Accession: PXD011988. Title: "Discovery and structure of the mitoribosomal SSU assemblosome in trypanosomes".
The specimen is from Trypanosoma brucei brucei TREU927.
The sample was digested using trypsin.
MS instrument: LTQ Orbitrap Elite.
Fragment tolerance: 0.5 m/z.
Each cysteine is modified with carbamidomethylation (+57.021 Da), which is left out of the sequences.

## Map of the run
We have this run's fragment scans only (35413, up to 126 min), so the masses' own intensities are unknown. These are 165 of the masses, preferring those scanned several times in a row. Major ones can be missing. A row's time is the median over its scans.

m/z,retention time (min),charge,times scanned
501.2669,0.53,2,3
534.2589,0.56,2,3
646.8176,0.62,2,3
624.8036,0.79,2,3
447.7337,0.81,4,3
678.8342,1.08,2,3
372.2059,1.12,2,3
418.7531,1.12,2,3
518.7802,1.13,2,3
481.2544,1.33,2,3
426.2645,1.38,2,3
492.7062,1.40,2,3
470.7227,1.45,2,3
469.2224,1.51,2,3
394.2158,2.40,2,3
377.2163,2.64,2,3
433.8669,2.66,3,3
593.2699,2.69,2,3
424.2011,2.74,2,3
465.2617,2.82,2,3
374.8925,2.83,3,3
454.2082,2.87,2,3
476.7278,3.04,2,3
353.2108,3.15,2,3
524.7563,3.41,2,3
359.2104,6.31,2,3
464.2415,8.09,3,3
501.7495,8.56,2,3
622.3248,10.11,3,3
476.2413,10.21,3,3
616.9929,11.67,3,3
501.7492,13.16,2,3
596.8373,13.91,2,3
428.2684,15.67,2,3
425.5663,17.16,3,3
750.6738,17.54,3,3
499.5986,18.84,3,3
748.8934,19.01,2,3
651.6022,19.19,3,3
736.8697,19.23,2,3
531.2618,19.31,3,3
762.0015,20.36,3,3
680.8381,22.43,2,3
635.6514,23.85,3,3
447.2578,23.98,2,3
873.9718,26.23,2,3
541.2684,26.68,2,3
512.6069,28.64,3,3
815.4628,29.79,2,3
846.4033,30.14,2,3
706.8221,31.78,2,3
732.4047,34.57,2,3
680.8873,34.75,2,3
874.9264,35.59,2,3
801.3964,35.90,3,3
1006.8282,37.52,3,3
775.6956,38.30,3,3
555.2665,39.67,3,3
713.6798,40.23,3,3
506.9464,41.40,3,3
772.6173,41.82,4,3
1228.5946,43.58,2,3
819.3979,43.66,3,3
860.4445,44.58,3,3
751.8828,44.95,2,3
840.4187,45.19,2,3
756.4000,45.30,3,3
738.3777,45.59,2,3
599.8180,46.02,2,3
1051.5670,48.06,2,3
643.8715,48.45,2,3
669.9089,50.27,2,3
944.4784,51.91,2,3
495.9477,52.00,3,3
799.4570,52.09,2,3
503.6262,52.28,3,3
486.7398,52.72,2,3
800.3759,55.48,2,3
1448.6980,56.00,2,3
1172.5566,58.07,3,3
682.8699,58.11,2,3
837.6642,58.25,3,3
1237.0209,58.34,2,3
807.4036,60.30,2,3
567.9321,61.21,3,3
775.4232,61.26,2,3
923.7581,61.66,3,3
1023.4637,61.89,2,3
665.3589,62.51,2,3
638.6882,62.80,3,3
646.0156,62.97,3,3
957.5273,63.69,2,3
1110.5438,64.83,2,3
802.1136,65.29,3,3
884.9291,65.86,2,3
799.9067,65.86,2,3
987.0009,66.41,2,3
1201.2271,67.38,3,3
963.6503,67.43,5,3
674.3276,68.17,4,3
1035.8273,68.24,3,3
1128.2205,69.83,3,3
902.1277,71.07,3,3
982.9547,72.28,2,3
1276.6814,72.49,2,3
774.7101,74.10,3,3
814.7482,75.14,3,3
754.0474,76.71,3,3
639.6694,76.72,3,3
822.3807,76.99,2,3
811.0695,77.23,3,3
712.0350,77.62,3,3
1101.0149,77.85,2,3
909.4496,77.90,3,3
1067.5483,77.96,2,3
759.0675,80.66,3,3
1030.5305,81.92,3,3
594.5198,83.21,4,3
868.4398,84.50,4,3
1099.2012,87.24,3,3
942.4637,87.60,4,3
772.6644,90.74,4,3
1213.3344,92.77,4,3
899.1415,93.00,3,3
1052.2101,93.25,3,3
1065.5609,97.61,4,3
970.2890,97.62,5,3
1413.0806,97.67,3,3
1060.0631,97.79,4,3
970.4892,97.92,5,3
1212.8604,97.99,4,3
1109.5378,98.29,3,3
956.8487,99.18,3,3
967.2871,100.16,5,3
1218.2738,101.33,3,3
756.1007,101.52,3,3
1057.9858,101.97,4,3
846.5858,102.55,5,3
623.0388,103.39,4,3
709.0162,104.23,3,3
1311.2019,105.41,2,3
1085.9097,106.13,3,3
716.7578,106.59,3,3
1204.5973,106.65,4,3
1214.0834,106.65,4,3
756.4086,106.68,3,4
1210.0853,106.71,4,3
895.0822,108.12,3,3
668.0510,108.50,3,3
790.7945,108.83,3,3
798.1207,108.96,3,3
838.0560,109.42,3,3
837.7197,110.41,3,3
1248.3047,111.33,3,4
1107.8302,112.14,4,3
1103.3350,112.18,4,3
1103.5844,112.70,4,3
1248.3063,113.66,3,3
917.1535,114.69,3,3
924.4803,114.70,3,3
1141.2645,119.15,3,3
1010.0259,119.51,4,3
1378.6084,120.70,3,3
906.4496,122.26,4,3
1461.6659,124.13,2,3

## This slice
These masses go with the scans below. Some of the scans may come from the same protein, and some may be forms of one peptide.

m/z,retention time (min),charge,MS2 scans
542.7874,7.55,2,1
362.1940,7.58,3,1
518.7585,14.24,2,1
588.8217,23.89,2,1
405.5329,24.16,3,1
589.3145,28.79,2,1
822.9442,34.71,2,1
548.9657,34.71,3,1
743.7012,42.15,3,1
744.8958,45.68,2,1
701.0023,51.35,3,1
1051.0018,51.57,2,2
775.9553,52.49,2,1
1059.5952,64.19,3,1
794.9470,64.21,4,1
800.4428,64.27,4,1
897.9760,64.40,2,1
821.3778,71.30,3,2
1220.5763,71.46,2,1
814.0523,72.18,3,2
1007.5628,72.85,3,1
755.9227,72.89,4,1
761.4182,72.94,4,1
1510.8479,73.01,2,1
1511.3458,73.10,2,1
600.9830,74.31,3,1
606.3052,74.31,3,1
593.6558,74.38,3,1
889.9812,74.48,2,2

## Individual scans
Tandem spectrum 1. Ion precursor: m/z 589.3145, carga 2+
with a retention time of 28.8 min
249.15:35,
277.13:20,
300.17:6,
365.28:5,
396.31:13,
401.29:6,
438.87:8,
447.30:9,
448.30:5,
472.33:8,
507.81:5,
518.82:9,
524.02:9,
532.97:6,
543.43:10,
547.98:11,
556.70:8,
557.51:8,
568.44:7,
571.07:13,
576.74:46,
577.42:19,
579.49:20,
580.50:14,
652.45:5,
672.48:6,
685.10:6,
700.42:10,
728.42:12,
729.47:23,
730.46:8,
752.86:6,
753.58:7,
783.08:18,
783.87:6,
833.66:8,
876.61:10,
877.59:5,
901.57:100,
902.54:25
Ion assignments: 401.29 [y3 +LIR], 472.33 [y4 +A], 543.43 [y5 +A], 672.48 [y6 +E], 901.57 [y8 +N[Deamidated]N], 507.81 [y9++ +I], 277.13 [b2 +YI], 249.15 [a2], 902.54 [y8 13C]
Best match: YIN[Deamidated]NEAALIR
Probability: 65%
Other candidates: YINN[Deamidated]EAALIR 30%

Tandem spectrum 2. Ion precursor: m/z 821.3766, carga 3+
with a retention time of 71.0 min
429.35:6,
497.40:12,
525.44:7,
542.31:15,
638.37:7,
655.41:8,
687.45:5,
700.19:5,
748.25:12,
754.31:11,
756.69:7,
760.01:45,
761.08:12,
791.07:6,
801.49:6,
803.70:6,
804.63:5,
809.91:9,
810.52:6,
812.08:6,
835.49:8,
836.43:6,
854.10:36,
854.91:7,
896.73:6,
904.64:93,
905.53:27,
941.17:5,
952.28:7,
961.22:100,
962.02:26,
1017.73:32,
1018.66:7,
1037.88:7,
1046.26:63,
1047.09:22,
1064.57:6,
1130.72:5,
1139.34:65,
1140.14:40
Ion assignments: none made
Best match: not identified

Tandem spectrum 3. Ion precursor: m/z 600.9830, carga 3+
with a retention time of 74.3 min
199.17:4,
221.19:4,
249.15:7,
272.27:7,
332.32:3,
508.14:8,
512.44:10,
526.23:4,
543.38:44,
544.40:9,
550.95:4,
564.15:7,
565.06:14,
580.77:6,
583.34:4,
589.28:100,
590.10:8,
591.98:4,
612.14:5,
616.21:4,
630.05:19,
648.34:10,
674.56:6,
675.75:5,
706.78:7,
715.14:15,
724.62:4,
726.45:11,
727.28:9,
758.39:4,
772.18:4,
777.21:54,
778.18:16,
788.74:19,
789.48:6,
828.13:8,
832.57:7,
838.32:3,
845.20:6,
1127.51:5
Ion assignments: 543.38 [y5], 272.27 [y5++], 674.56 [y6 +M], 648.34 [y11++], 726.45 [y13++ +GV], 777.21 [y14++ +T], 249.15 [b2 +FT], 508.14 [b9++], 1127.51 [b10 +I], 630.05 [b11++ +M], 332.32 [b3-H2O], 221.19 [a2], 544.40 [y5 13C]
Best match: FTTGVPLFEIMPISAR with a sodium ion in place of a proton (+21.982 Da) (unlocalised)
Probability: 40%

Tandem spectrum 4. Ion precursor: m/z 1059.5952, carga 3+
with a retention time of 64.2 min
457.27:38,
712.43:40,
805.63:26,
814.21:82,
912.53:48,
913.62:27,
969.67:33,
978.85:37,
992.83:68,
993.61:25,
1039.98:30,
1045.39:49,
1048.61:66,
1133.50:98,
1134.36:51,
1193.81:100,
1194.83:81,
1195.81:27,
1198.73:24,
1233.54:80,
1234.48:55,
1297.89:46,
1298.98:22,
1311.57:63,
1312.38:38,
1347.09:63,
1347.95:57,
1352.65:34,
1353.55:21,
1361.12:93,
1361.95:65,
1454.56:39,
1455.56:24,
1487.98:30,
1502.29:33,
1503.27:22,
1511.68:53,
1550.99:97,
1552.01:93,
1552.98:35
Ion assignments: 457.27 [y4], 1193.81 [y11], 1550.99 [y14 +PFI], 1133.50 [y21++], 1233.54 [y23++ +AE], 1297.89 [y24++ +E], 1454.56 [y27++ +NQA], 712.43 [b6], 912.53 [b8 +AE], 969.67 [b9 +G], 814.21 [b15++], 992.83 [b18++ +PFI], 1311.57 [b24++], 1361.12 [b25++ +V], 913.62 [b8 13C], 1194.83 [y11 13C], 1552.01 [y14 13C]
Best match: RLNQAEAEGIFLAGRPFIPLQTVVVPQGR
Probability: 90%

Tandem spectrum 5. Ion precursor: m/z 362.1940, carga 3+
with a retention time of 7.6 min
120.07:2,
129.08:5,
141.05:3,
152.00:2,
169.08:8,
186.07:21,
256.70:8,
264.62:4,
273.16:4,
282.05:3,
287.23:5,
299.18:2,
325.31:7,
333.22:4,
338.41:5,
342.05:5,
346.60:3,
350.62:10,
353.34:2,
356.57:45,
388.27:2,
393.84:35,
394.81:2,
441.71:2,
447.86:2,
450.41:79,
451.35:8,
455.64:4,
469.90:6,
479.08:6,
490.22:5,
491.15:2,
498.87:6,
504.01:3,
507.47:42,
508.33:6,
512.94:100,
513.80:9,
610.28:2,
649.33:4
Ion assignments: 256.70 [y4++], 649.33 [y5 +H], 325.31 [y5++], 393.84 [y6++ +H], 450.41 [y7++ +I], 507.47 [y8++ +N], 186.07 [b2 +AN], 299.18 [b3 +I], 287.23 [b5++ +HH], 469.90 [b8++ +FAF], 169.08 [b2-NH3], 356.57 [precursor-H2O+++], 120.07 [imm F]
Best match: ANIHHFAFK
Probability: 99%

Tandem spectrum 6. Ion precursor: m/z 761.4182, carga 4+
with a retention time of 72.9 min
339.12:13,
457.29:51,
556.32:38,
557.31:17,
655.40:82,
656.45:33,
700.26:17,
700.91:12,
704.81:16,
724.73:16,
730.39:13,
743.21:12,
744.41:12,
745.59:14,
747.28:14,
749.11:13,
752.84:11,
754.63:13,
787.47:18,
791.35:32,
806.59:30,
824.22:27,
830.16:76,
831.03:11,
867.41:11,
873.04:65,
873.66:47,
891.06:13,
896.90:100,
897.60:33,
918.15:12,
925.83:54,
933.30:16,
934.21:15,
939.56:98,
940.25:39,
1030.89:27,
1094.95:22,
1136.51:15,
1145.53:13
Ion assignments: 457.29 [y4], 655.40 [y6 +VV], 754.63 [y7 +V], 918.15 [y17++], 830.16 [y23+++], 873.04 [y24+++ +E], 896.90 [y25+++ +A], 939.56 [y26+++ +Q], 747.28 [b14++], 925.83 [b17++ +PFI], 1030.89 [b19++ +PL], 1094.95 [b20++ +Q], 1145.53 [b21++ +T], 339.12 [b3-NH3], 556.32 [y5 or b5], 656.45 [y6 13C]
Best match: LNQAEAEGIFLAGRPFIPLQTVVVPQGR, carrying a sodium ion in place of a proton (+21.982 Da) at an undetermined site
Probability: 40%

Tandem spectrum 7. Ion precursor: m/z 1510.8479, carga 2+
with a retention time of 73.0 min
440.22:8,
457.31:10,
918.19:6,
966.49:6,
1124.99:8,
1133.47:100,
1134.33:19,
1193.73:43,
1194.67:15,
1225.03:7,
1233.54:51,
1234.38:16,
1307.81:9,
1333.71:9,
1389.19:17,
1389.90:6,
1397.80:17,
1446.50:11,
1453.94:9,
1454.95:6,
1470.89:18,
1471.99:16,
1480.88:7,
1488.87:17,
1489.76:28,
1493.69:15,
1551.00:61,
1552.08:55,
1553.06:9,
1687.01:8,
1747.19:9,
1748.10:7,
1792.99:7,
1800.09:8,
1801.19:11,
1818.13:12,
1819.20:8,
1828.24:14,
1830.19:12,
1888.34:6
Compared with scan 4, the neutral mass is about 156.08 Da lighter. Recurring here: scan 4's y4, y11, y14 and y21++.
Ion assignments: 457.31 [y4], 1193.73 [y11], 1453.94 [y13 +FI], 1551.00 [y14 +P], 918.19 [y17++ +AGR], 1133.47 [y21++], 1333.71 [y25++], 1470.89 [b14], 1828.24 [b17 +PFI], 440.22 [y4-NH3], 1818.13 [y17-NH3], 1687.01 [a16], 1800.09 [a17], 1233.54 [y23++ or b23++], 1194.67 [y11 13C], 1454.95 [y13 13C], 1471.99 [b14 13C], 1552.08 [y14 13C], 1819.20 [y17-NH3 13C]
Best match: LNQAEAEGIFLAGRPFIPLQTVVVPQGR
Probability: 90%

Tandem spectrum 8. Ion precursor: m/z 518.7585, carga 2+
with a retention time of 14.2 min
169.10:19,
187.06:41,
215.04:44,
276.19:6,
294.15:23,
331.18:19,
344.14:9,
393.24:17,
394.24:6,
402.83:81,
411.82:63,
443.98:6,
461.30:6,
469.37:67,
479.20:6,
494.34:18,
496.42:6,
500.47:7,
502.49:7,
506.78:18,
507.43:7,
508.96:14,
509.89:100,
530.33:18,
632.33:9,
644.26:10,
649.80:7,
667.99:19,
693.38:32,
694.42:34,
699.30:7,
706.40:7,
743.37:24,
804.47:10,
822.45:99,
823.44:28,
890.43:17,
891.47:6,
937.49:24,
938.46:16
Ion assignments: 294.15 [y2 +FK], 393.24 [y3 +V], 530.33 [y4 +H], 693.38 [y5 +Y], 822.45 [y6 +E], 411.82 [y6++], 937.49 [y7 +D], 469.37 [y7++], 215.04 [b2 +VD], 344.14 [b3 +E], 644.26 [b5 +YH], 743.37 [b6 +V], 890.43 [b7 +F], 276.19 [y2-H2O], 804.47 [y6-H2O], 402.83 [y6-H2O++], 187.06 [a2], 479.20 [a4], 509.89 [precursor-H2O++], 394.24 [y3 13C], 823.44 [y6 13C], 891.47 [b7 13C], 938.46 [y7 13C]
Best match: VDEYHVFK
Probability: 99%

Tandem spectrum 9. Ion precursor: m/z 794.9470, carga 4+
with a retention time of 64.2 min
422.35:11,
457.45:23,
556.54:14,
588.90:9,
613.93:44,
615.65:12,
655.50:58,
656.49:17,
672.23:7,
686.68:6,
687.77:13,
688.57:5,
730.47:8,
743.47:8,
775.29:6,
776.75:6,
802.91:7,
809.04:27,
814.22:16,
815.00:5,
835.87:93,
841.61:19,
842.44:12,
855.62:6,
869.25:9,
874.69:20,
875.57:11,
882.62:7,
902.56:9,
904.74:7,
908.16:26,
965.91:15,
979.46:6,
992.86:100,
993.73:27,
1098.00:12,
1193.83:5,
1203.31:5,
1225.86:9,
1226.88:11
Same neutral mass as scan 4, in a different charge state and at about the same time. The peaks in common include scan 4's b15++, b18++, y4 and y11.
Ion assignments: 457.45 [y4], 556.54 [y5 +V], 655.50 [y6 +V], 855.62 [y8 +TV], 1193.83 [y11 +PLQ], 882.62 [y16++], 615.65 [b11++], 672.23 [b12++ +L], 814.22 [b15++ +AGR], 992.86 [b18++ +PFI], 1098.00 [b20++ +PL], 1203.31 [b22-H2O++], 656.49 [y6 13C]
Best match: RLNQAEAEGIFLAGRPFIPLQTVVVPQGR
Probability: 90%

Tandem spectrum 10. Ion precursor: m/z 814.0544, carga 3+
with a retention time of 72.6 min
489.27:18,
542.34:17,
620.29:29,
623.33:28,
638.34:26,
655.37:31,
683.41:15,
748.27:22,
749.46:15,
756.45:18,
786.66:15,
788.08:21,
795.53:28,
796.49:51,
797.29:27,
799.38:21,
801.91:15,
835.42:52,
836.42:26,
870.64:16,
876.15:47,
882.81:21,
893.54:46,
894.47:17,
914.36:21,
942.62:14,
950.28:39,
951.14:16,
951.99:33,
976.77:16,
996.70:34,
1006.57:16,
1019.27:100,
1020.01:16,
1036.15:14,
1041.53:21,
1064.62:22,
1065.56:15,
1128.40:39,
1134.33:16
Ion assignments: 489.27 [y4], 620.29 [y5 +M], 748.27 [y6 +Q], 835.42 [y7 +S], 1064.62 [y9 +TQ], 893.54 [y16++], 950.28 [y17++ +I], 1006.57 [y18++ +L], 1128.40 [y20++ +WG], 542.34 [b5], 655.37 [b6 +I], 756.45 [b7 +T], 942.62 [b9 +AD], 976.77 [b18++], 638.34 [b6-NH3], 836.42 [y7 13C], 1065.56 [y9 13C]
Best match: GQWGLITADFGMVTQSQMENAR
Probability: 99%

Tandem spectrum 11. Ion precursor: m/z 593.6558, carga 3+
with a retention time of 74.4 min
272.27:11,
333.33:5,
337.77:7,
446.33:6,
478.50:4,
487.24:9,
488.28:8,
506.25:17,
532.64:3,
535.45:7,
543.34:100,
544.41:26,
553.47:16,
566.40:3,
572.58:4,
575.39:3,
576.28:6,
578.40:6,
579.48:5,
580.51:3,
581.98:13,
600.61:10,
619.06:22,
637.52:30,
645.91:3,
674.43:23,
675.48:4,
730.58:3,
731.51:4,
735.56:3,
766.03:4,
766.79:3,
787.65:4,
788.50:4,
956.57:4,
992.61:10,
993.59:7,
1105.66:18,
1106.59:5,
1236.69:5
Ion assignments: 333.33 [y3 +SAR], 446.33 [y4 +I], 543.34 [y5 +P], 272.27 [y5++], 674.43 [y6 +M], 337.77 [y6++], 787.65 [y7 +I], 637.52 [y11++], 766.03 [y14++ +TGV], 506.25 [b5], 992.61 [b9], 1105.66 [b10 +I], 553.47 [b10++], 1236.69 [b11 +M], 619.06 [b11++], 575.39 [a6], 544.41 [y5 13C], 675.48 [y6 13C], 993.59 [b9 13C], 1106.59 [b10 13C]
Best match: FTTGVPLFEIMPISAR
Probability: 99%

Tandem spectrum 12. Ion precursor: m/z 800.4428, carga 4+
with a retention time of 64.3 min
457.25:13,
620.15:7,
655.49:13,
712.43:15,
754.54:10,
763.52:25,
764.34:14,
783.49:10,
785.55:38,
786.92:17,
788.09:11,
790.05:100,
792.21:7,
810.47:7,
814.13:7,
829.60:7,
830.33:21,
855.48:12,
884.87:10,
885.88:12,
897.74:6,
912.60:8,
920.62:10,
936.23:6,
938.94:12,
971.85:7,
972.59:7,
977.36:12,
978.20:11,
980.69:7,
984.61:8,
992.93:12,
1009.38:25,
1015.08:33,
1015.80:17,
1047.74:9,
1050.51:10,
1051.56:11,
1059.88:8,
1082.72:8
Ion assignments: none made
Best match: unknown

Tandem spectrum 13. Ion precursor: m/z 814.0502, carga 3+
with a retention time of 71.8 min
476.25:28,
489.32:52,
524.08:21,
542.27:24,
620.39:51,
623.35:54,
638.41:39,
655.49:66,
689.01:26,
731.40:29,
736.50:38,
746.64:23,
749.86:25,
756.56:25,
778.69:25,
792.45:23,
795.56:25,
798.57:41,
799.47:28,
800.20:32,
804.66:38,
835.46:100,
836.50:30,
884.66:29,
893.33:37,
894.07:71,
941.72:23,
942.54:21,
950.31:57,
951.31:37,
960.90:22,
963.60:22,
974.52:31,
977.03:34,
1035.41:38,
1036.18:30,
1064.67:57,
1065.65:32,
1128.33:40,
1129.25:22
The same precursor as scan 10. Recurring here: scan 10's b7, y4, y5, y7, y9, y16++, y17++ and y20++.
Ion assignments: 489.32 [y4], 620.39 [y5 +M], 835.46 [y7 +SQ], 963.60 [y8 +Q], 1064.67 [y9 +T], 749.86 [y13++], 893.33 [y16++ +TAD], 950.31 [y17++ +I], 1035.41 [y19++ +GL], 1128.33 [y20++ +W], 542.27 [b5], 655.49 [b6 +I], 756.56 [b7 +T], 689.01 [b13++], 731.40 [y6-NH3], 884.66 [y16-H2O++], 638.41 [b6-NH3], 836.50 [y7 13C], 1065.65 [y9 13C]
Best match: GQWGLITADFGMVTQSQMENAR
Probability: 99%

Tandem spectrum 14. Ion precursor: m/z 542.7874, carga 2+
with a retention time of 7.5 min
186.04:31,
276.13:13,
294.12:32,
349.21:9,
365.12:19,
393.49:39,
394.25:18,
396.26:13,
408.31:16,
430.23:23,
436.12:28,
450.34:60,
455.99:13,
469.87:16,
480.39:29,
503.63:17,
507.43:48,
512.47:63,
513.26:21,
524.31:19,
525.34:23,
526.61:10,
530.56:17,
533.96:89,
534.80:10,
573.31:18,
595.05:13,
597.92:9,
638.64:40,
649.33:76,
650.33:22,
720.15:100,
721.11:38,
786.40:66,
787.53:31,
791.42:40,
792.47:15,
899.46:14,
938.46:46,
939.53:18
Same neutral mass as scan 5, at another charge and at about the same time. Shared peaks include scan 5's b2, b8++, y5, y7++ and y8++.
Ion assignments: 294.12 [y2 +FK], 365.12 [y3 +A], 649.33 [y5 +HF], 786.40 [y6 +H], 899.46 [y7 +I], 450.34 [y7++], 507.43 [y8++ +N], 186.04 [b2 +AN], 436.12 [b4 +IH], 573.31 [b5 +H], 791.42 [b7 +FA], 396.26 [b7++], 938.46 [b8 +F], 469.87 [b8++], 276.13 [y2-H2O], 533.96 [precursor-H2O++], 650.33 [y5 13C], 787.53 [y6 13C], 792.47 [b7 13C], 939.53 [b8 13C]
Best match: ANIHHFAFK
Probability: 99%

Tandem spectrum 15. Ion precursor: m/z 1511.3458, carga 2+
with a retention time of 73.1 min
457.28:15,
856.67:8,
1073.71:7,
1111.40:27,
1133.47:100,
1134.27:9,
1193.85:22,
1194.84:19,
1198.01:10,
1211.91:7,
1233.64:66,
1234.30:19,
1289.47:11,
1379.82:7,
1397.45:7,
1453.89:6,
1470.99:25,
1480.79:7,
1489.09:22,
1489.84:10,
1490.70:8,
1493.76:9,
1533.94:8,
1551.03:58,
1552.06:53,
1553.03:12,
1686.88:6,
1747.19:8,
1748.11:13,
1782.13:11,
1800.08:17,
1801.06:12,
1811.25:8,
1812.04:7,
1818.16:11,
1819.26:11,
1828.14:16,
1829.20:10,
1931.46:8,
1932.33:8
Ion assignments: 457.28 [y4], 1193.85 [y11], 1551.03 [y14 +PFI], 1133.47 [y21++], 1198.01 [y22++ +E], 1397.45 [y26++], 1073.71 [b10], 1470.99 [b14], 1828.14 [b17 +PFI], 1533.94 [y14-NH3], 1747.19 [y16-NH3], 1818.16 [y17-NH3], 1811.25 [b17-NH3], 1686.88 [a16], 1800.08 [a17], 1233.64 [y23++ or b23++], 1194.84 [y11 13C], 1552.06 [y14 13C], 1819.26 [y17-NH3 13C], 1829.20 [b17 13C]
Best match: LNQAEAEGIFLAGRPFIPLQTVVVPQGR selected as M+1
Probability: 90%

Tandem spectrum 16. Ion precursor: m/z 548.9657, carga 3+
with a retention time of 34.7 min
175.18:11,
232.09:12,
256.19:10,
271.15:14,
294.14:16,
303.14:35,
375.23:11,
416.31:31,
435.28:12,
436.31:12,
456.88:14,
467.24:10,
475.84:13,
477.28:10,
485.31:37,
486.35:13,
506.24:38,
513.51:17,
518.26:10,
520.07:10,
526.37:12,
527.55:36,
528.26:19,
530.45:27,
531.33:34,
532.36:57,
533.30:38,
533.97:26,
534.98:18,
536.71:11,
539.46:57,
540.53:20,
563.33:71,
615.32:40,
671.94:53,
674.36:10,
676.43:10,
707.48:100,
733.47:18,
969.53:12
Ion assignments: 175.18 [y1 +R], 232.09 [y2 +G], 303.14 [y3 +A], 416.31 [y4 +L], 563.33 [y5 +F], 676.43 [y6 +I], 733.47 [y7 +G], 467.24 [y9++ +AE], 456.88 [b8++], 969.53 [b9 +G], 485.31 [b9++], 615.32 [b11++ +IF], 671.94 [b12++ +L], 707.48 [b13++ +A]
Best match: RLNQAEAEGIFLAGR
Probability: 99%

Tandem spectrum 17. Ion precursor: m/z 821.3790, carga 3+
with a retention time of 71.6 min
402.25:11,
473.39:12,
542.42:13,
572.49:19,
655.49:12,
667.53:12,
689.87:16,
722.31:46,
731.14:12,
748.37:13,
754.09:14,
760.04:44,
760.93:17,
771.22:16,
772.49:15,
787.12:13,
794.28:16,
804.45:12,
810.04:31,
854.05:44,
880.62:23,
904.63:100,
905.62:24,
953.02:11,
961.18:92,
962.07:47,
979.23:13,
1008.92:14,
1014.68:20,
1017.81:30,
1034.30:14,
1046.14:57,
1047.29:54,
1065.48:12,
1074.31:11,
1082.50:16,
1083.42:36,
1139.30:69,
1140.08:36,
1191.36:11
Ion assignments: 748.37 [y6], 854.05 [y15++], 904.63 [y16++ +T], 961.18 [y17++ +I], 1017.81 [y18++ +L], 1046.14 [y19++ +G], 1139.30 [y20++ +W], 542.42 [b5], 655.49 [b6 +I], 667.53 [y12-H2O++]
Best match: GQWGLITADFGMVTQSQMENAR with a sodium ion in place of a proton (+21.982 Da); the site is not settled
Probability: 40%

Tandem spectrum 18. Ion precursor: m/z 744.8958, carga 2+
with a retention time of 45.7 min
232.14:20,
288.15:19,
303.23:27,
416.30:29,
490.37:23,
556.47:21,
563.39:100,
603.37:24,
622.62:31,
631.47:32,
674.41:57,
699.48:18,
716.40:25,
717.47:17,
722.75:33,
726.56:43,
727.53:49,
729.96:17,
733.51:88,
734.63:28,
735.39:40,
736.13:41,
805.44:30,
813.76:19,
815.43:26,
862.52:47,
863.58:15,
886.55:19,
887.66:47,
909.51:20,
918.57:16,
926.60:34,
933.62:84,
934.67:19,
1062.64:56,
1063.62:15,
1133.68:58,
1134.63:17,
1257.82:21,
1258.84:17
Against scan 16, this peptide measures about 156.10 Da lighter. Shared peaks include scan 16's y2, y3, y4, y5 and y7.
Ion assignments: 232.14 [y2 +GR], 303.23 [y3 +A], 416.30 [y4 +L], 563.39 [y5 +F], 733.51 [y7 +GI], 862.52 [y8 +E], 933.62 [y9 +A], 1062.64 [y10 +E], 1133.68 [y11 +A], 631.47 [y12++ +Q], 556.47 [b5], 926.60 [b9], 1257.82 [b12 +FLA], 716.40 [y7-NH3], 909.51 [b9-NH3], 736.13 [precursor-H2O++], 734.63 [y7 13C], 863.58 [y8 13C], 934.67 [y9 13C], 1063.62 [y10 13C], 1134.63 [y11 13C], 1258.84 [b12 13C]
Best match: LNQAEAEGIFLAGR
Probability: 99%

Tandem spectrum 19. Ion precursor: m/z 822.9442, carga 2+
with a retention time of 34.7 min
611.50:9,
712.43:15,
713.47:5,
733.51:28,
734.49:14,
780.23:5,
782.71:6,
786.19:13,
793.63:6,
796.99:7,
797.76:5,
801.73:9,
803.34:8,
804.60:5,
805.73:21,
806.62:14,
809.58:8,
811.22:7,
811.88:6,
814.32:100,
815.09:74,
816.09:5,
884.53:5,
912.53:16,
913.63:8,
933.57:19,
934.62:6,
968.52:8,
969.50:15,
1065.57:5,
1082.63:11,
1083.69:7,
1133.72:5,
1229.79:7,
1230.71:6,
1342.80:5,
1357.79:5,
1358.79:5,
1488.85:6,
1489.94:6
Against scan 18, the neutral mass is about 156.10 Da heavier. The peaks in common include scan 18's y7, y9 and y11. Moved by the same mass: that scan's b5 to 712.43 (b6 here), b9 to 1082.63 (b10 here).
Ion assignments: 733.51 [y7], 933.57 [y9 +AE], 1133.72 [y11 +AE], 1488.85 [y14 +LNQ], 712.43 [b6], 912.53 [b8 +AE], 969.50 [b9 +G], 1082.63 [b10 +I], 1229.79 [b11 +F], 1342.80 [b12 +L], 1357.79 [y13-H2O], 1065.57 [b10-NH3], 884.53 [a8], 814.32 [precursor-H2O++], 713.47 [b6 13C], 734.49 [y7 13C], 913.63 [b8 13C], 934.62 [y9 13C], 1083.69 [b10 13C], 1230.71 [b11 13C], 1489.94 [y14 13C]
Best match: RLNQAEAEGIFLAGR
Probability: 99%

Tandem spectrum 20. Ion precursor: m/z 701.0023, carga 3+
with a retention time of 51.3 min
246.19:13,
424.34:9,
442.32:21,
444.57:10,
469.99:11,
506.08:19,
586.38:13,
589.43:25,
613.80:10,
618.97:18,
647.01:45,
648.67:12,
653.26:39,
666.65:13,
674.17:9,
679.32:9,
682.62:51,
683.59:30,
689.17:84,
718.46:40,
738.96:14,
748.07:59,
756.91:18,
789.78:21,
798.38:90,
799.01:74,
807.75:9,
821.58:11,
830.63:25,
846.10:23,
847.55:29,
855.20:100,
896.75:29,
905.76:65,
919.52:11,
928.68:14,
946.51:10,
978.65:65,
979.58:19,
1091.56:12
Ion assignments: 246.19 [y2 +VK], 442.32 [y4 +PV], 589.43 [y5 +F], 718.46 [y6 +E], 847.55 [y7 +E], 506.08 [y8++ +Y], 613.80 [y10++ +TD], 682.62 [y11++ +H], 748.07 [y12++ +M], 798.38 [y13++ +T], 855.20 [y14++ +L], 905.76 [y15++ +T], 653.26 [y16+++ +F], 1091.56 [b10], 756.91 [b13++ +YEE], 830.63 [b14++ +F], 928.68 [b16++ +PV], 738.96 [y12-H2O++], 846.10 [y14-H2O++], 618.97 [b11-H2O++], 821.58 [b14-H2O++], 919.52 [b16-H2O++], 424.34 [y4-H2O or y7++]
Best match: GSFTLTMHTDYEEFPVVK
Probability: 99%

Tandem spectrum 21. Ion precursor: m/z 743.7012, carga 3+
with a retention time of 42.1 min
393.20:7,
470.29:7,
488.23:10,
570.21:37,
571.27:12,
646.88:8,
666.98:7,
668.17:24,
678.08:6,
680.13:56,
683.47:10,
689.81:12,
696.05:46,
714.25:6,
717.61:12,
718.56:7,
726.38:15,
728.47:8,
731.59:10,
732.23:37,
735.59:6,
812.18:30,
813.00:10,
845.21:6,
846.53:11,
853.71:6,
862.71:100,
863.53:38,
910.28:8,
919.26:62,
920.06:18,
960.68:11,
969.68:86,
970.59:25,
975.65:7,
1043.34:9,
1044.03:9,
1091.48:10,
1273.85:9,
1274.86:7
Relative to scan 20, the neutral mass is about 128.10 Da heavier. Shared peaks include that scan's b10. Moved by the same mass, divided by the ion's charge: that scan's y5 to 717.61 (y6 here), y6 to 846.53 (y7 here), y7 to 975.65 (y8 here), y10++ to 678.08 (y11++ here), y12++ to 812.18 (y13++ here).
Ion assignments: 717.61 [y6], 846.53 [y7 +E], 975.65 [y8 +E], 678.08 [y11++ +TDY], 812.18 [y13++ +MH], 862.71 [y14++ +T], 919.26 [y15++ +L], 969.68 [y16++ +T], 646.88 [y16+++], 1043.34 [y17++ +F], 696.05 [y17+++], 393.20 [b4], 1091.48 [b10], 960.68 [y16-H2O++], 683.47 [b12-H2O++], 488.23 [b5-H2O or y8++], 570.21 [y5 or y9++], 718.56 [y6 13C]
Best match: GSFTLTMHTDYEEFPVVKK
Probability: 99%

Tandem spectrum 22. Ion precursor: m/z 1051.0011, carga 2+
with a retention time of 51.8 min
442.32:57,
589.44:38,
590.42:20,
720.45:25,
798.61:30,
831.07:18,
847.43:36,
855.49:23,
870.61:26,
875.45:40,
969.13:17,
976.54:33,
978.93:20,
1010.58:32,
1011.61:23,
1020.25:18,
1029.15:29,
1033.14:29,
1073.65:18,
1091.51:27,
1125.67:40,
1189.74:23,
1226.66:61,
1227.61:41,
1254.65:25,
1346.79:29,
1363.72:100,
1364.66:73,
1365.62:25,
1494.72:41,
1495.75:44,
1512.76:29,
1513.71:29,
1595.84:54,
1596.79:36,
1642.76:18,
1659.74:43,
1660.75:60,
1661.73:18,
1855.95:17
Same neutral mass as scan 20, at another charge and at about the same time. Recurring here: that scan's b10, y4, y5, y7 and y13++.
Ion assignments: 442.32 [y4], 589.44 [y5 +F], 847.43 [y7 +EE], 1010.58 [y8 +Y], 1125.67 [y9 +D], 1226.66 [y10 +T], 1363.72 [y11 +H], 1494.72 [y12 +M], 1595.84 [y13 +T], 798.61 [y13++], 978.93 [y16++ +FTL], 875.45 [b8], 976.54 [b9 +T], 1091.51 [b10 +D], 1254.65 [b11 +Y], 1512.76 [b13 +EE], 1659.74 [b14 +F], 1855.95 [b16 +PV], 720.45 [b7-H2O], 1073.65 [b10-H2O], 1642.76 [b14-NH3], 969.13 [b17-H2O++], 590.42 [y5 13C], 1011.61 [y8 13C], 1227.61 [y10 13C], 1364.66 [y11 13C], 1495.75 [y12 13C], 1513.71 [b13 13C], 1596.79 [y13 13C]
Best match: GSFTLTMHTDYEEFPVVK
Probability: 99%

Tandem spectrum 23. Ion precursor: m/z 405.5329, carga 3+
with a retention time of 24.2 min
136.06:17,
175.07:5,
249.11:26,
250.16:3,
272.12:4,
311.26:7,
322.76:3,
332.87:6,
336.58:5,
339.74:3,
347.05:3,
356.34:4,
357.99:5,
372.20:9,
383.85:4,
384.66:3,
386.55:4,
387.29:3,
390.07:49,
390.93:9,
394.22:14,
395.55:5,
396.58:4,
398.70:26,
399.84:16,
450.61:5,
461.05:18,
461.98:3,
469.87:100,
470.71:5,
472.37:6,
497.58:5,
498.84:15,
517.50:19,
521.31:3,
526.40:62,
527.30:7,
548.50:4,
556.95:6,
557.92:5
Ion assignments: 175.07 [y1 +R], 472.37 [y4 +ALI], 272.12 [y5++ +A], 469.87 [y8++ +NNE[Cation:Ca]], 526.40 [y9++ +I], 372.20 [b6++], 517.50 [y9-H2O++], 398.70 [b7-H2O++], 249.11 [a2], 136.06 [imm Y]
Best match: YINNEAALIR, carrying a calcium ion in place of two protons (+37.947 Da) at an undetermined site
Probability: 90%

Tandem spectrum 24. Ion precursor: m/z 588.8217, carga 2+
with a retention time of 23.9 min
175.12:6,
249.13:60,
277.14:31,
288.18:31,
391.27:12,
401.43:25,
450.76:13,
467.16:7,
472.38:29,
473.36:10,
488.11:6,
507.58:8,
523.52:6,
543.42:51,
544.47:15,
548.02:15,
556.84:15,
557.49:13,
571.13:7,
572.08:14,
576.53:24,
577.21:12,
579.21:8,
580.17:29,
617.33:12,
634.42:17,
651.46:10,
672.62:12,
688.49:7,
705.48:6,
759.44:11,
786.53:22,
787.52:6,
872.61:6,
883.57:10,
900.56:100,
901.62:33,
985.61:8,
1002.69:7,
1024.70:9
Against scan 23, this peptide measures about 37.95 Da lighter. Recurring here: scan 23's y1 and y4. Shifted by that mass, divided by the ion's charge: scan 23's y8++ to 450.76, y9++ to 507.58.
Ion assignments: 175.12 [y1 +R], 288.18 [y2 +I], 401.43 [y3 +L], 472.38 [y4 +A], 543.42 [y5 +A], 672.62 [y6 +E], 786.53 [y7 +N], 900.56 [y8 +N], 450.76 [y8++], 507.58 [y9++ +I], 277.14 [b2 +YI], 391.27 [b3 +N], 634.42 [b5 +NE], 705.48 [b6 +A], 1002.69 [b9 +ALI], 883.57 [y8-NH3], 617.33 [b5-NH3], 688.49 [b6-NH3], 759.44 [b7-NH3], 872.61 [b8-NH3], 985.61 [b9-NH3], 249.13 [a2], 580.17 [precursor-H2O++], 473.36 [y4 13C], 544.47 [y5 13C], 787.52 [y7 13C], 901.62 [y8 13C]
Best match: YINNEAALIR
Probability: 99%

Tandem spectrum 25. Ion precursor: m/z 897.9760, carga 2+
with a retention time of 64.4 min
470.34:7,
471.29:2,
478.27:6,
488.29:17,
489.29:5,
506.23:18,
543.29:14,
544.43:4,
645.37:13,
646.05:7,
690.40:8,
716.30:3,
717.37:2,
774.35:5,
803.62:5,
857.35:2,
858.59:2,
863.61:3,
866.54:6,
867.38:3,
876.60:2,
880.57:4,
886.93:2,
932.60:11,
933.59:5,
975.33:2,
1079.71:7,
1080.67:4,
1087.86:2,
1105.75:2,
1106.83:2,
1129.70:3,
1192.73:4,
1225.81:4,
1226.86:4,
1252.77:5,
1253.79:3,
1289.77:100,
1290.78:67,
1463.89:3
Against scan 11, this peptide measures about 15.99 Da heavier. Shared peaks include that scan's b5, b10 and y5. Moved by the same mass, divided by the ion's charge: that scan's b11 to 1252.77, y6 to 690.40, y7 to 803.62, y11++ to 645.37.
Ion assignments: 543.29 [y5], 690.40 [y6 +M[Oxidation]], 803.62 [y7 +I], 932.60 [y8 +E], 1079.71 [y9 +F], 1192.73 [y10 +L], 1289.77 [y11 +P], 645.37 [y11++], 506.23 [b5], 716.30 [b7 +PL], 863.61 [b8 +F], 1105.75 [b10 +EI], 1252.77 [b11 +M[Oxidation]], 488.29 [b5-H2O], 1087.86 [b10-H2O], 478.27 [a5], 489.29 [b5-H2O 13C], 544.43 [y5 13C], 933.59 [y8 13C], 1080.67 [y9 13C], 1253.79 [b11 13C], 1290.78 [y11 13C]
Best match: FTTGVPLFEIM[Oxidation]PISAR
Probability: 99%

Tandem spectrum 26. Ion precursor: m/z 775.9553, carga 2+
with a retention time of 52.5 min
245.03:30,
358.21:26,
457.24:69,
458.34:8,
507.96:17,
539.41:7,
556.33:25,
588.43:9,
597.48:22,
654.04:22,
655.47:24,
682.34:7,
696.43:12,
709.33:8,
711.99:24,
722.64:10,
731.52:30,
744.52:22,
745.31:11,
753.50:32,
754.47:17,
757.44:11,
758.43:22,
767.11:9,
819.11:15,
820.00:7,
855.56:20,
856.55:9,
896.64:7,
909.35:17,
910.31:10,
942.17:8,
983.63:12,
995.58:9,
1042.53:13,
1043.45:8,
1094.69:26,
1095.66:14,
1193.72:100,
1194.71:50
Relative to scan 7, this peptide measures about 1469.79 Da lighter. Recurring here: that scan's y4 and y11. Shifted by that mass: scan 7's b17 to 358.21 (b3 here).
Ion assignments: 457.24 [y4], 556.33 [y5 +V], 655.47 [y6 +V], 754.47 [y7 +V], 855.56 [y8 +T], 983.63 [y9 +Q], 1193.72 [y11 +PL], 597.48 [y11++], 654.04 [y12++ +I], 245.03 [b2 +PF], 358.21 [b3 +I], 696.43 [b6 +PLQ], 896.64 [b8 +TV], 995.58 [b9 +V], 1094.69 [b10 +V], 539.41 [y5-NH3], 588.43 [y11-H2O++], 767.11 [precursor-H2O++], 458.34 [y4 13C], 856.55 [y8 13C], 1095.66 [b10 13C], 1194.71 [y11 13C]
Best match: PFIPLQTVVVPQGR
Probability: 99%

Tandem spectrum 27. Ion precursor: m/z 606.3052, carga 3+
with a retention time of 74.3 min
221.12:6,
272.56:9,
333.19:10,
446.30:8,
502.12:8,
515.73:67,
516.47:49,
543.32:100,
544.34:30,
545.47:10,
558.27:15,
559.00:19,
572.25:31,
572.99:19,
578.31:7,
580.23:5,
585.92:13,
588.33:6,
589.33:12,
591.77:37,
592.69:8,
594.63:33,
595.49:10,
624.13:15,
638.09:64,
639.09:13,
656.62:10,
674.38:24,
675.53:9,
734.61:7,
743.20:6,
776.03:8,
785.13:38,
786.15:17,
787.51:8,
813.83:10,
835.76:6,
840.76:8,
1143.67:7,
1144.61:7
Ion assignments: none made
Best match: unidentified

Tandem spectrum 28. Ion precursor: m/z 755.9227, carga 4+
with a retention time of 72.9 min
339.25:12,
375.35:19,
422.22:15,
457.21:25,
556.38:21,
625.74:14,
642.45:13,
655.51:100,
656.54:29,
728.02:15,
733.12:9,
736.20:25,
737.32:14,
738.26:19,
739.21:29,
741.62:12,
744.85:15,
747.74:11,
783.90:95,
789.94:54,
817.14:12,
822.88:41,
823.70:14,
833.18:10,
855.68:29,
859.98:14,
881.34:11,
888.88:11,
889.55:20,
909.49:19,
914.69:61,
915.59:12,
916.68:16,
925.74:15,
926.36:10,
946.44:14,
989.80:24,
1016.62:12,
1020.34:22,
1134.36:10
Relative to scan 9, the neutral mass is about 156.10 Da lighter. Recurring here: that scan's y4, y6 and y8. Moved by the same mass, divided by the ion's charge: scan 9's b15++ to 736.20 (b14++ here), b18++ to 914.69 (b17++ here).
Ion assignments: 457.21 [y4], 655.51 [y6 +VV], 855.68 [y8 +TV], 822.88 [y23+++], 889.55 [y25+++ +AE], 736.20 [b14++], 914.69 [b17++ +PFI], 1134.36 [b21++], 339.25 [b3-NH3], 909.49 [b9-NH3], 556.38 [y5 or b5], 656.54 [y6 13C]
Best match: LNQAEAEGIFLAGRPFIPLQTVVVPQGR
Probability: 90%

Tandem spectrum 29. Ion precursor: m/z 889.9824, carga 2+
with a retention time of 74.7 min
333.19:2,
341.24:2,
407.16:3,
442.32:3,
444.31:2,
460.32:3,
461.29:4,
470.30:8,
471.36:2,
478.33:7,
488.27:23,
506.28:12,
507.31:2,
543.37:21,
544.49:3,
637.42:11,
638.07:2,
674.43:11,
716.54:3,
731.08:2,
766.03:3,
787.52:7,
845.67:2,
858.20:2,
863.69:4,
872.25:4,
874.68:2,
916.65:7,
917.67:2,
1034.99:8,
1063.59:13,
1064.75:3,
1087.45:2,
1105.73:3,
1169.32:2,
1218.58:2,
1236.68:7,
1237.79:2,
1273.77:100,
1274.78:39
The same neutral mass as scan 11, in a different charge state and at about the same time. Recurring here: that scan's b5, b10, b11, y5, y6, y7, y11++ and y14++.
Ion assignments: 543.37 [y5], 674.43 [y6 +M], 787.52 [y7 +I], 916.65 [y8 +E], 1063.59 [y9 +F], 1273.77 [y11 +PL], 637.42 [y11++], 766.03 [y14++ +TGV], 407.16 [b4], 506.28 [b5 +V], 716.54 [b7 +PL], 863.69 [b8 +F], 1105.73 [b10 +EI], 1236.68 [b11 +M], 488.27 [b5-H2O], 1218.58 [b11-H2O], 478.33 [a5], 507.31 [b5 13C], 544.49 [y5 13C], 917.67 [y8 13C], 1064.75 [y9 13C], 1237.79 [b11 13C], 1274.78 [y11 13C]
Best match: FTTGVPLFEIMPISAR
Probability: 99%

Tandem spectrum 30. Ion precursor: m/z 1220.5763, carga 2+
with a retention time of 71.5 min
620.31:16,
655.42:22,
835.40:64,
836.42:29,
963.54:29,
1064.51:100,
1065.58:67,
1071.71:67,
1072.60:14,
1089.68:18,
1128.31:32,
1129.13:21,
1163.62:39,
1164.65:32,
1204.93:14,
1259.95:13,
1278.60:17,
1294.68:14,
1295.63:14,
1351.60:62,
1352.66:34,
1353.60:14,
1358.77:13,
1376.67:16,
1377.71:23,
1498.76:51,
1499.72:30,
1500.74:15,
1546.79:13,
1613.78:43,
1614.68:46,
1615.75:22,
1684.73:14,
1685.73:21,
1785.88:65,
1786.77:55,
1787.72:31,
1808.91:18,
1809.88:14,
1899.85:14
Same neutral mass as scan 10, in a different charge state. The peaks in common include scan 10's b6, y5, y7, y9 and y20++.
Ion assignments: 620.31 [y5], 835.40 [y7 +SQ], 963.54 [y8 +Q], 1064.51 [y9 +T], 1163.62 [y10 +V], 1294.68 [y11 +M], 1351.60 [y12 +G], 1498.76 [y13 +F], 1613.78 [y14 +D], 1684.73 [y15 +A], 1785.88 [y16 +T], 1128.31 [y20++], 655.42 [b6], 1089.68 [b10], 1376.67 [b13 +GMV], 1358.77 [b13-H2O], 836.42 [y7 13C], 1065.58 [y9 13C], 1164.65 [y10 13C], 1295.63 [y11 13C], 1352.66 [y12 13C], 1499.72 [y13 13C], 1614.68 [y14 13C], 1786.77 [y16 13C]
Best match: GQWGLITADFGMVTQSQMENAR
Probability: 99%

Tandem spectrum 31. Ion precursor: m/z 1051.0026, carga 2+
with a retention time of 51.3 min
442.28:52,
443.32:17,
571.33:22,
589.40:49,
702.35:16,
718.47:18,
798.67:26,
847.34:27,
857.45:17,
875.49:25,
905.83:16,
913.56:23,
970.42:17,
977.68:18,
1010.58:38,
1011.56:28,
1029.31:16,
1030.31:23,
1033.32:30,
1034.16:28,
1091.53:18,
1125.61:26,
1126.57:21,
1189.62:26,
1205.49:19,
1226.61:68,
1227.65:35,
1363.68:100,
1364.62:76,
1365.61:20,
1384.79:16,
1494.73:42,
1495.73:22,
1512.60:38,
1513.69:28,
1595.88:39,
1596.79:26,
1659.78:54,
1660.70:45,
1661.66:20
The same precursor as scan 22. The peaks in common include that scan's y5, y8, y9, y10, y11, y12, y13 and y13++.
Ion assignments: 442.28 [y4], 589.40 [y5 +F], 718.47 [y6 +E], 1010.58 [y8 +YE], 1125.61 [y9 +D], 1226.61 [y10 +T], 1363.68 [y11 +H], 1494.73 [y12 +M], 1595.88 [y13 +T], 798.67 [y13++], 875.49 [b8], 1091.53 [b10 +TD], 1512.60 [b13 +YEE], 1659.78 [b14 +F], 571.33 [y5-H2O], 857.45 [b8-H2O], 847.34 [y7 or a8], 443.32 [y4 13C], 1011.56 [y8 13C], 1126.57 [y9 13C], 1227.65 [y10 13C], 1364.62 [y11 13C], 1495.73 [y12 13C], 1513.69 [b13 13C], 1596.79 [y13 13C], 1660.70 [b14 13C]
Best match: GSFTLTMHTDYEEFPVVK
Probability: 99%

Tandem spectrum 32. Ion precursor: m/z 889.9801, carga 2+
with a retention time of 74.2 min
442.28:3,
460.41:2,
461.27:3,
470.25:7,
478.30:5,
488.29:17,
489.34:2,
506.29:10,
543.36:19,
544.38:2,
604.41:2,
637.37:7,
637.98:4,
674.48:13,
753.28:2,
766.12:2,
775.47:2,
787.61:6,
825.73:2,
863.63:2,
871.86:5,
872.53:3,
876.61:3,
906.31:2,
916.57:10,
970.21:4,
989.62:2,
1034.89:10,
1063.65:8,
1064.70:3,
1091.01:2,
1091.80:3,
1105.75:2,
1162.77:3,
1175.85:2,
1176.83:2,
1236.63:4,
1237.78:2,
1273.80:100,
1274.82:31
Same neutral mass as scan 11, at another charge and at about the same time. Recurring here: scan 11's b5, b10, b11, y5, y6, y7 and y14++.
Ion assignments: 543.36 [y5], 674.48 [y6 +M], 787.61 [y7 +I], 916.57 [y8 +E], 1063.65 [y9 +F], 1273.80 [y11 +PL], 766.12 [y14++ +TGV], 506.29 [b5], 863.63 [b8 +PLF], 1105.75 [b10 +EI], 1236.63 [b11 +M], 488.29 [b5-H2O], 478.30 [a5], 544.38 [y5 13C], 1064.70 [y9 13C], 1237.78 [b11 13C], 1274.82 [y11 13C]
Best match: FTTGVPLFEIMPISAR
Probability: 99%

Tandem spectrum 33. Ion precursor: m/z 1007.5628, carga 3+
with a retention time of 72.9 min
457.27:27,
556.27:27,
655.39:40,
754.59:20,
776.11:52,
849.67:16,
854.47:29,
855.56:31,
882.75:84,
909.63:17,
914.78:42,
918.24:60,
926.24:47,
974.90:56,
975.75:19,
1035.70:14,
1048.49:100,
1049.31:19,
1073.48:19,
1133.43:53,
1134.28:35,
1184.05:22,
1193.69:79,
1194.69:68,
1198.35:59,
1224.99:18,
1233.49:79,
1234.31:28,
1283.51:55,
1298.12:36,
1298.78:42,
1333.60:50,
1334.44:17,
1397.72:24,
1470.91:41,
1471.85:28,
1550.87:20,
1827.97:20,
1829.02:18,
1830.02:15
The same neutral mass as scan 28, in a different charge state and at about the same time. Shared peaks include scan 28's b17++, y4, y6 and y8.
Ion assignments: 457.27 [y4], 655.39 [y6 +VV], 754.59 [y7 +V], 855.56 [y8 +T], 1193.69 [y11 +PLQ], 1550.87 [y14 +PFI], 776.11 [y14++], 854.47 [y15++ +R], 882.75 [y16++ +G], 918.24 [y17++ +A], 974.90 [y18++ +L], 1048.49 [y19++ +F], 1133.43 [y21++ +GI], 1298.12 [y24++ +EAE], 1333.60 [y25++ +A], 1397.72 [y26++ +Q], 1073.48 [b10], 1470.91 [b14], 1827.97 [b17 +PFI], 914.78 [b17++], 1184.05 [b22++], 556.27 [b5 or y5], 1233.49 [y23++ or b23++], 1194.69 [y11 13C], 1471.85 [b14 13C], 1829.02 [b17 13C]
Best match: LNQAEAEGIFLAGRPFIPLQTVVVPQGR
Probability: 99%

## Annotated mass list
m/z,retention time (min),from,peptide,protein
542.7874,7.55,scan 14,ANIHHFAFK,Tb07.5F10.790
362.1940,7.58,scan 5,ANIHHFAFK,Tb07.5F10.790
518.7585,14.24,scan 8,VDEYHVFK,Tb07.5F10.790
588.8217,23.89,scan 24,YINNEAALIR,Tb07.5F10.790
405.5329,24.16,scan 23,YINNEAALIR + a calcium ion in place of two protons (+37.947 Da) (site open),Tb07.5F10.790
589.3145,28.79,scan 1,YIN[Deamidated]NEAALIR (site uncertain),Tb07.5F10.790
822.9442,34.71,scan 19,RLNQAEAEGIFLAGR,Tb07.5F10.790
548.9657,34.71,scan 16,RLNQAEAEGIFLAGR,Tb07.5F10.790
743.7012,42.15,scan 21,GSFTLTMHTDYEEFPVVKK,Tb07.5F10.790
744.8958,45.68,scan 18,LNQAEAEGIFLAGR,Tb07.5F10.790
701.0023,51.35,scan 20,GSFTLTMHTDYEEFPVVK,Tb07.5F10.790
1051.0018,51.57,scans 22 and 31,GSFTLTMHTDYEEFPVVK,Tb07.5F10.790
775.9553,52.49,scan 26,PFIPLQTVVVPQGR,Tb07.5F10.790
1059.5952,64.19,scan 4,RLNQAEAEGIFLAGRPFIPLQTVVVPQGR,Tb07.5F10.790
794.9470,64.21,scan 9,RLNQAEAEGIFLAGRPFIPLQTVVVPQGR,Tb07.5F10.790
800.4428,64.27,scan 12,no label,-
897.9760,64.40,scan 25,FTTGVPLFEIM[Oxidation]PISAR,Tb07.5F10.790
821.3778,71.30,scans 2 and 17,GQWGLITADFGMVTQSQMENAR + a sodium ion in place of a proton (+21.982 Da) (site open) (only a guess),"Tb07.5F10.790, if the peptide is right"
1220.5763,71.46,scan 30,GQWGLITADFGMVTQSQMENAR,Tb07.5F10.790
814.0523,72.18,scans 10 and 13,GQWGLITADFGMVTQSQMENAR,Tb07.5F10.790
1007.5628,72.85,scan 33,LNQAEAEGIFLAGRPFIPLQTVVVPQGR,Tb07.5F10.790
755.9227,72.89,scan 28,LNQAEAEGIFLAGRPFIPLQTVVVPQGR,Tb07.5F10.790
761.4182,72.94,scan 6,LNQAEAEGIFLAGRPFIPLQTVVVPQGR with a sodium ion in place of a proton (+21.982 Da) (unlocalised) (only a guess),"Tb07.5F10.790, if the peptide is right"
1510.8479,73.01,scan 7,LNQAEAEGIFLAGRPFIPLQTVVVPQGR,Tb07.5F10.790
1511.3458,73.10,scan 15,LNQAEAEGIFLAGRPFIPLQTVVVPQGR selected as M+1,Tb07.5F10.790
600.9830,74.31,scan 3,FTTGVPLFEIMPISAR with a sodium ion in place of a proton (+21.982 Da) (unlocalised) (only a guess),"Tb07.5F10.790, if the peptide is right"
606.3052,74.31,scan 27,no label,-
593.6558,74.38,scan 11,FTTGVPLFEIMPISAR,Tb07.5F10.790
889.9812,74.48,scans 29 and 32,FTTGVPLFEIMPISAR,Tb07.5F10.790

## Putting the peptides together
- Scans 1, 4, 5, 7, 8, 9, 10, 11, 13, 14, 15, 16, 18, 19, 20, 21, 22, 23, 24, 25, 26, 28, 29, 30, 31, 32 and 33: 12 peptides of 50S ribosomal protein L16, putative (Tb07.5F10.790, Q57UM6). These scans cover residues 36-67, 77-95 and 106-167 of its 167 residues. Scans 3, 6 and 17 may belong here too.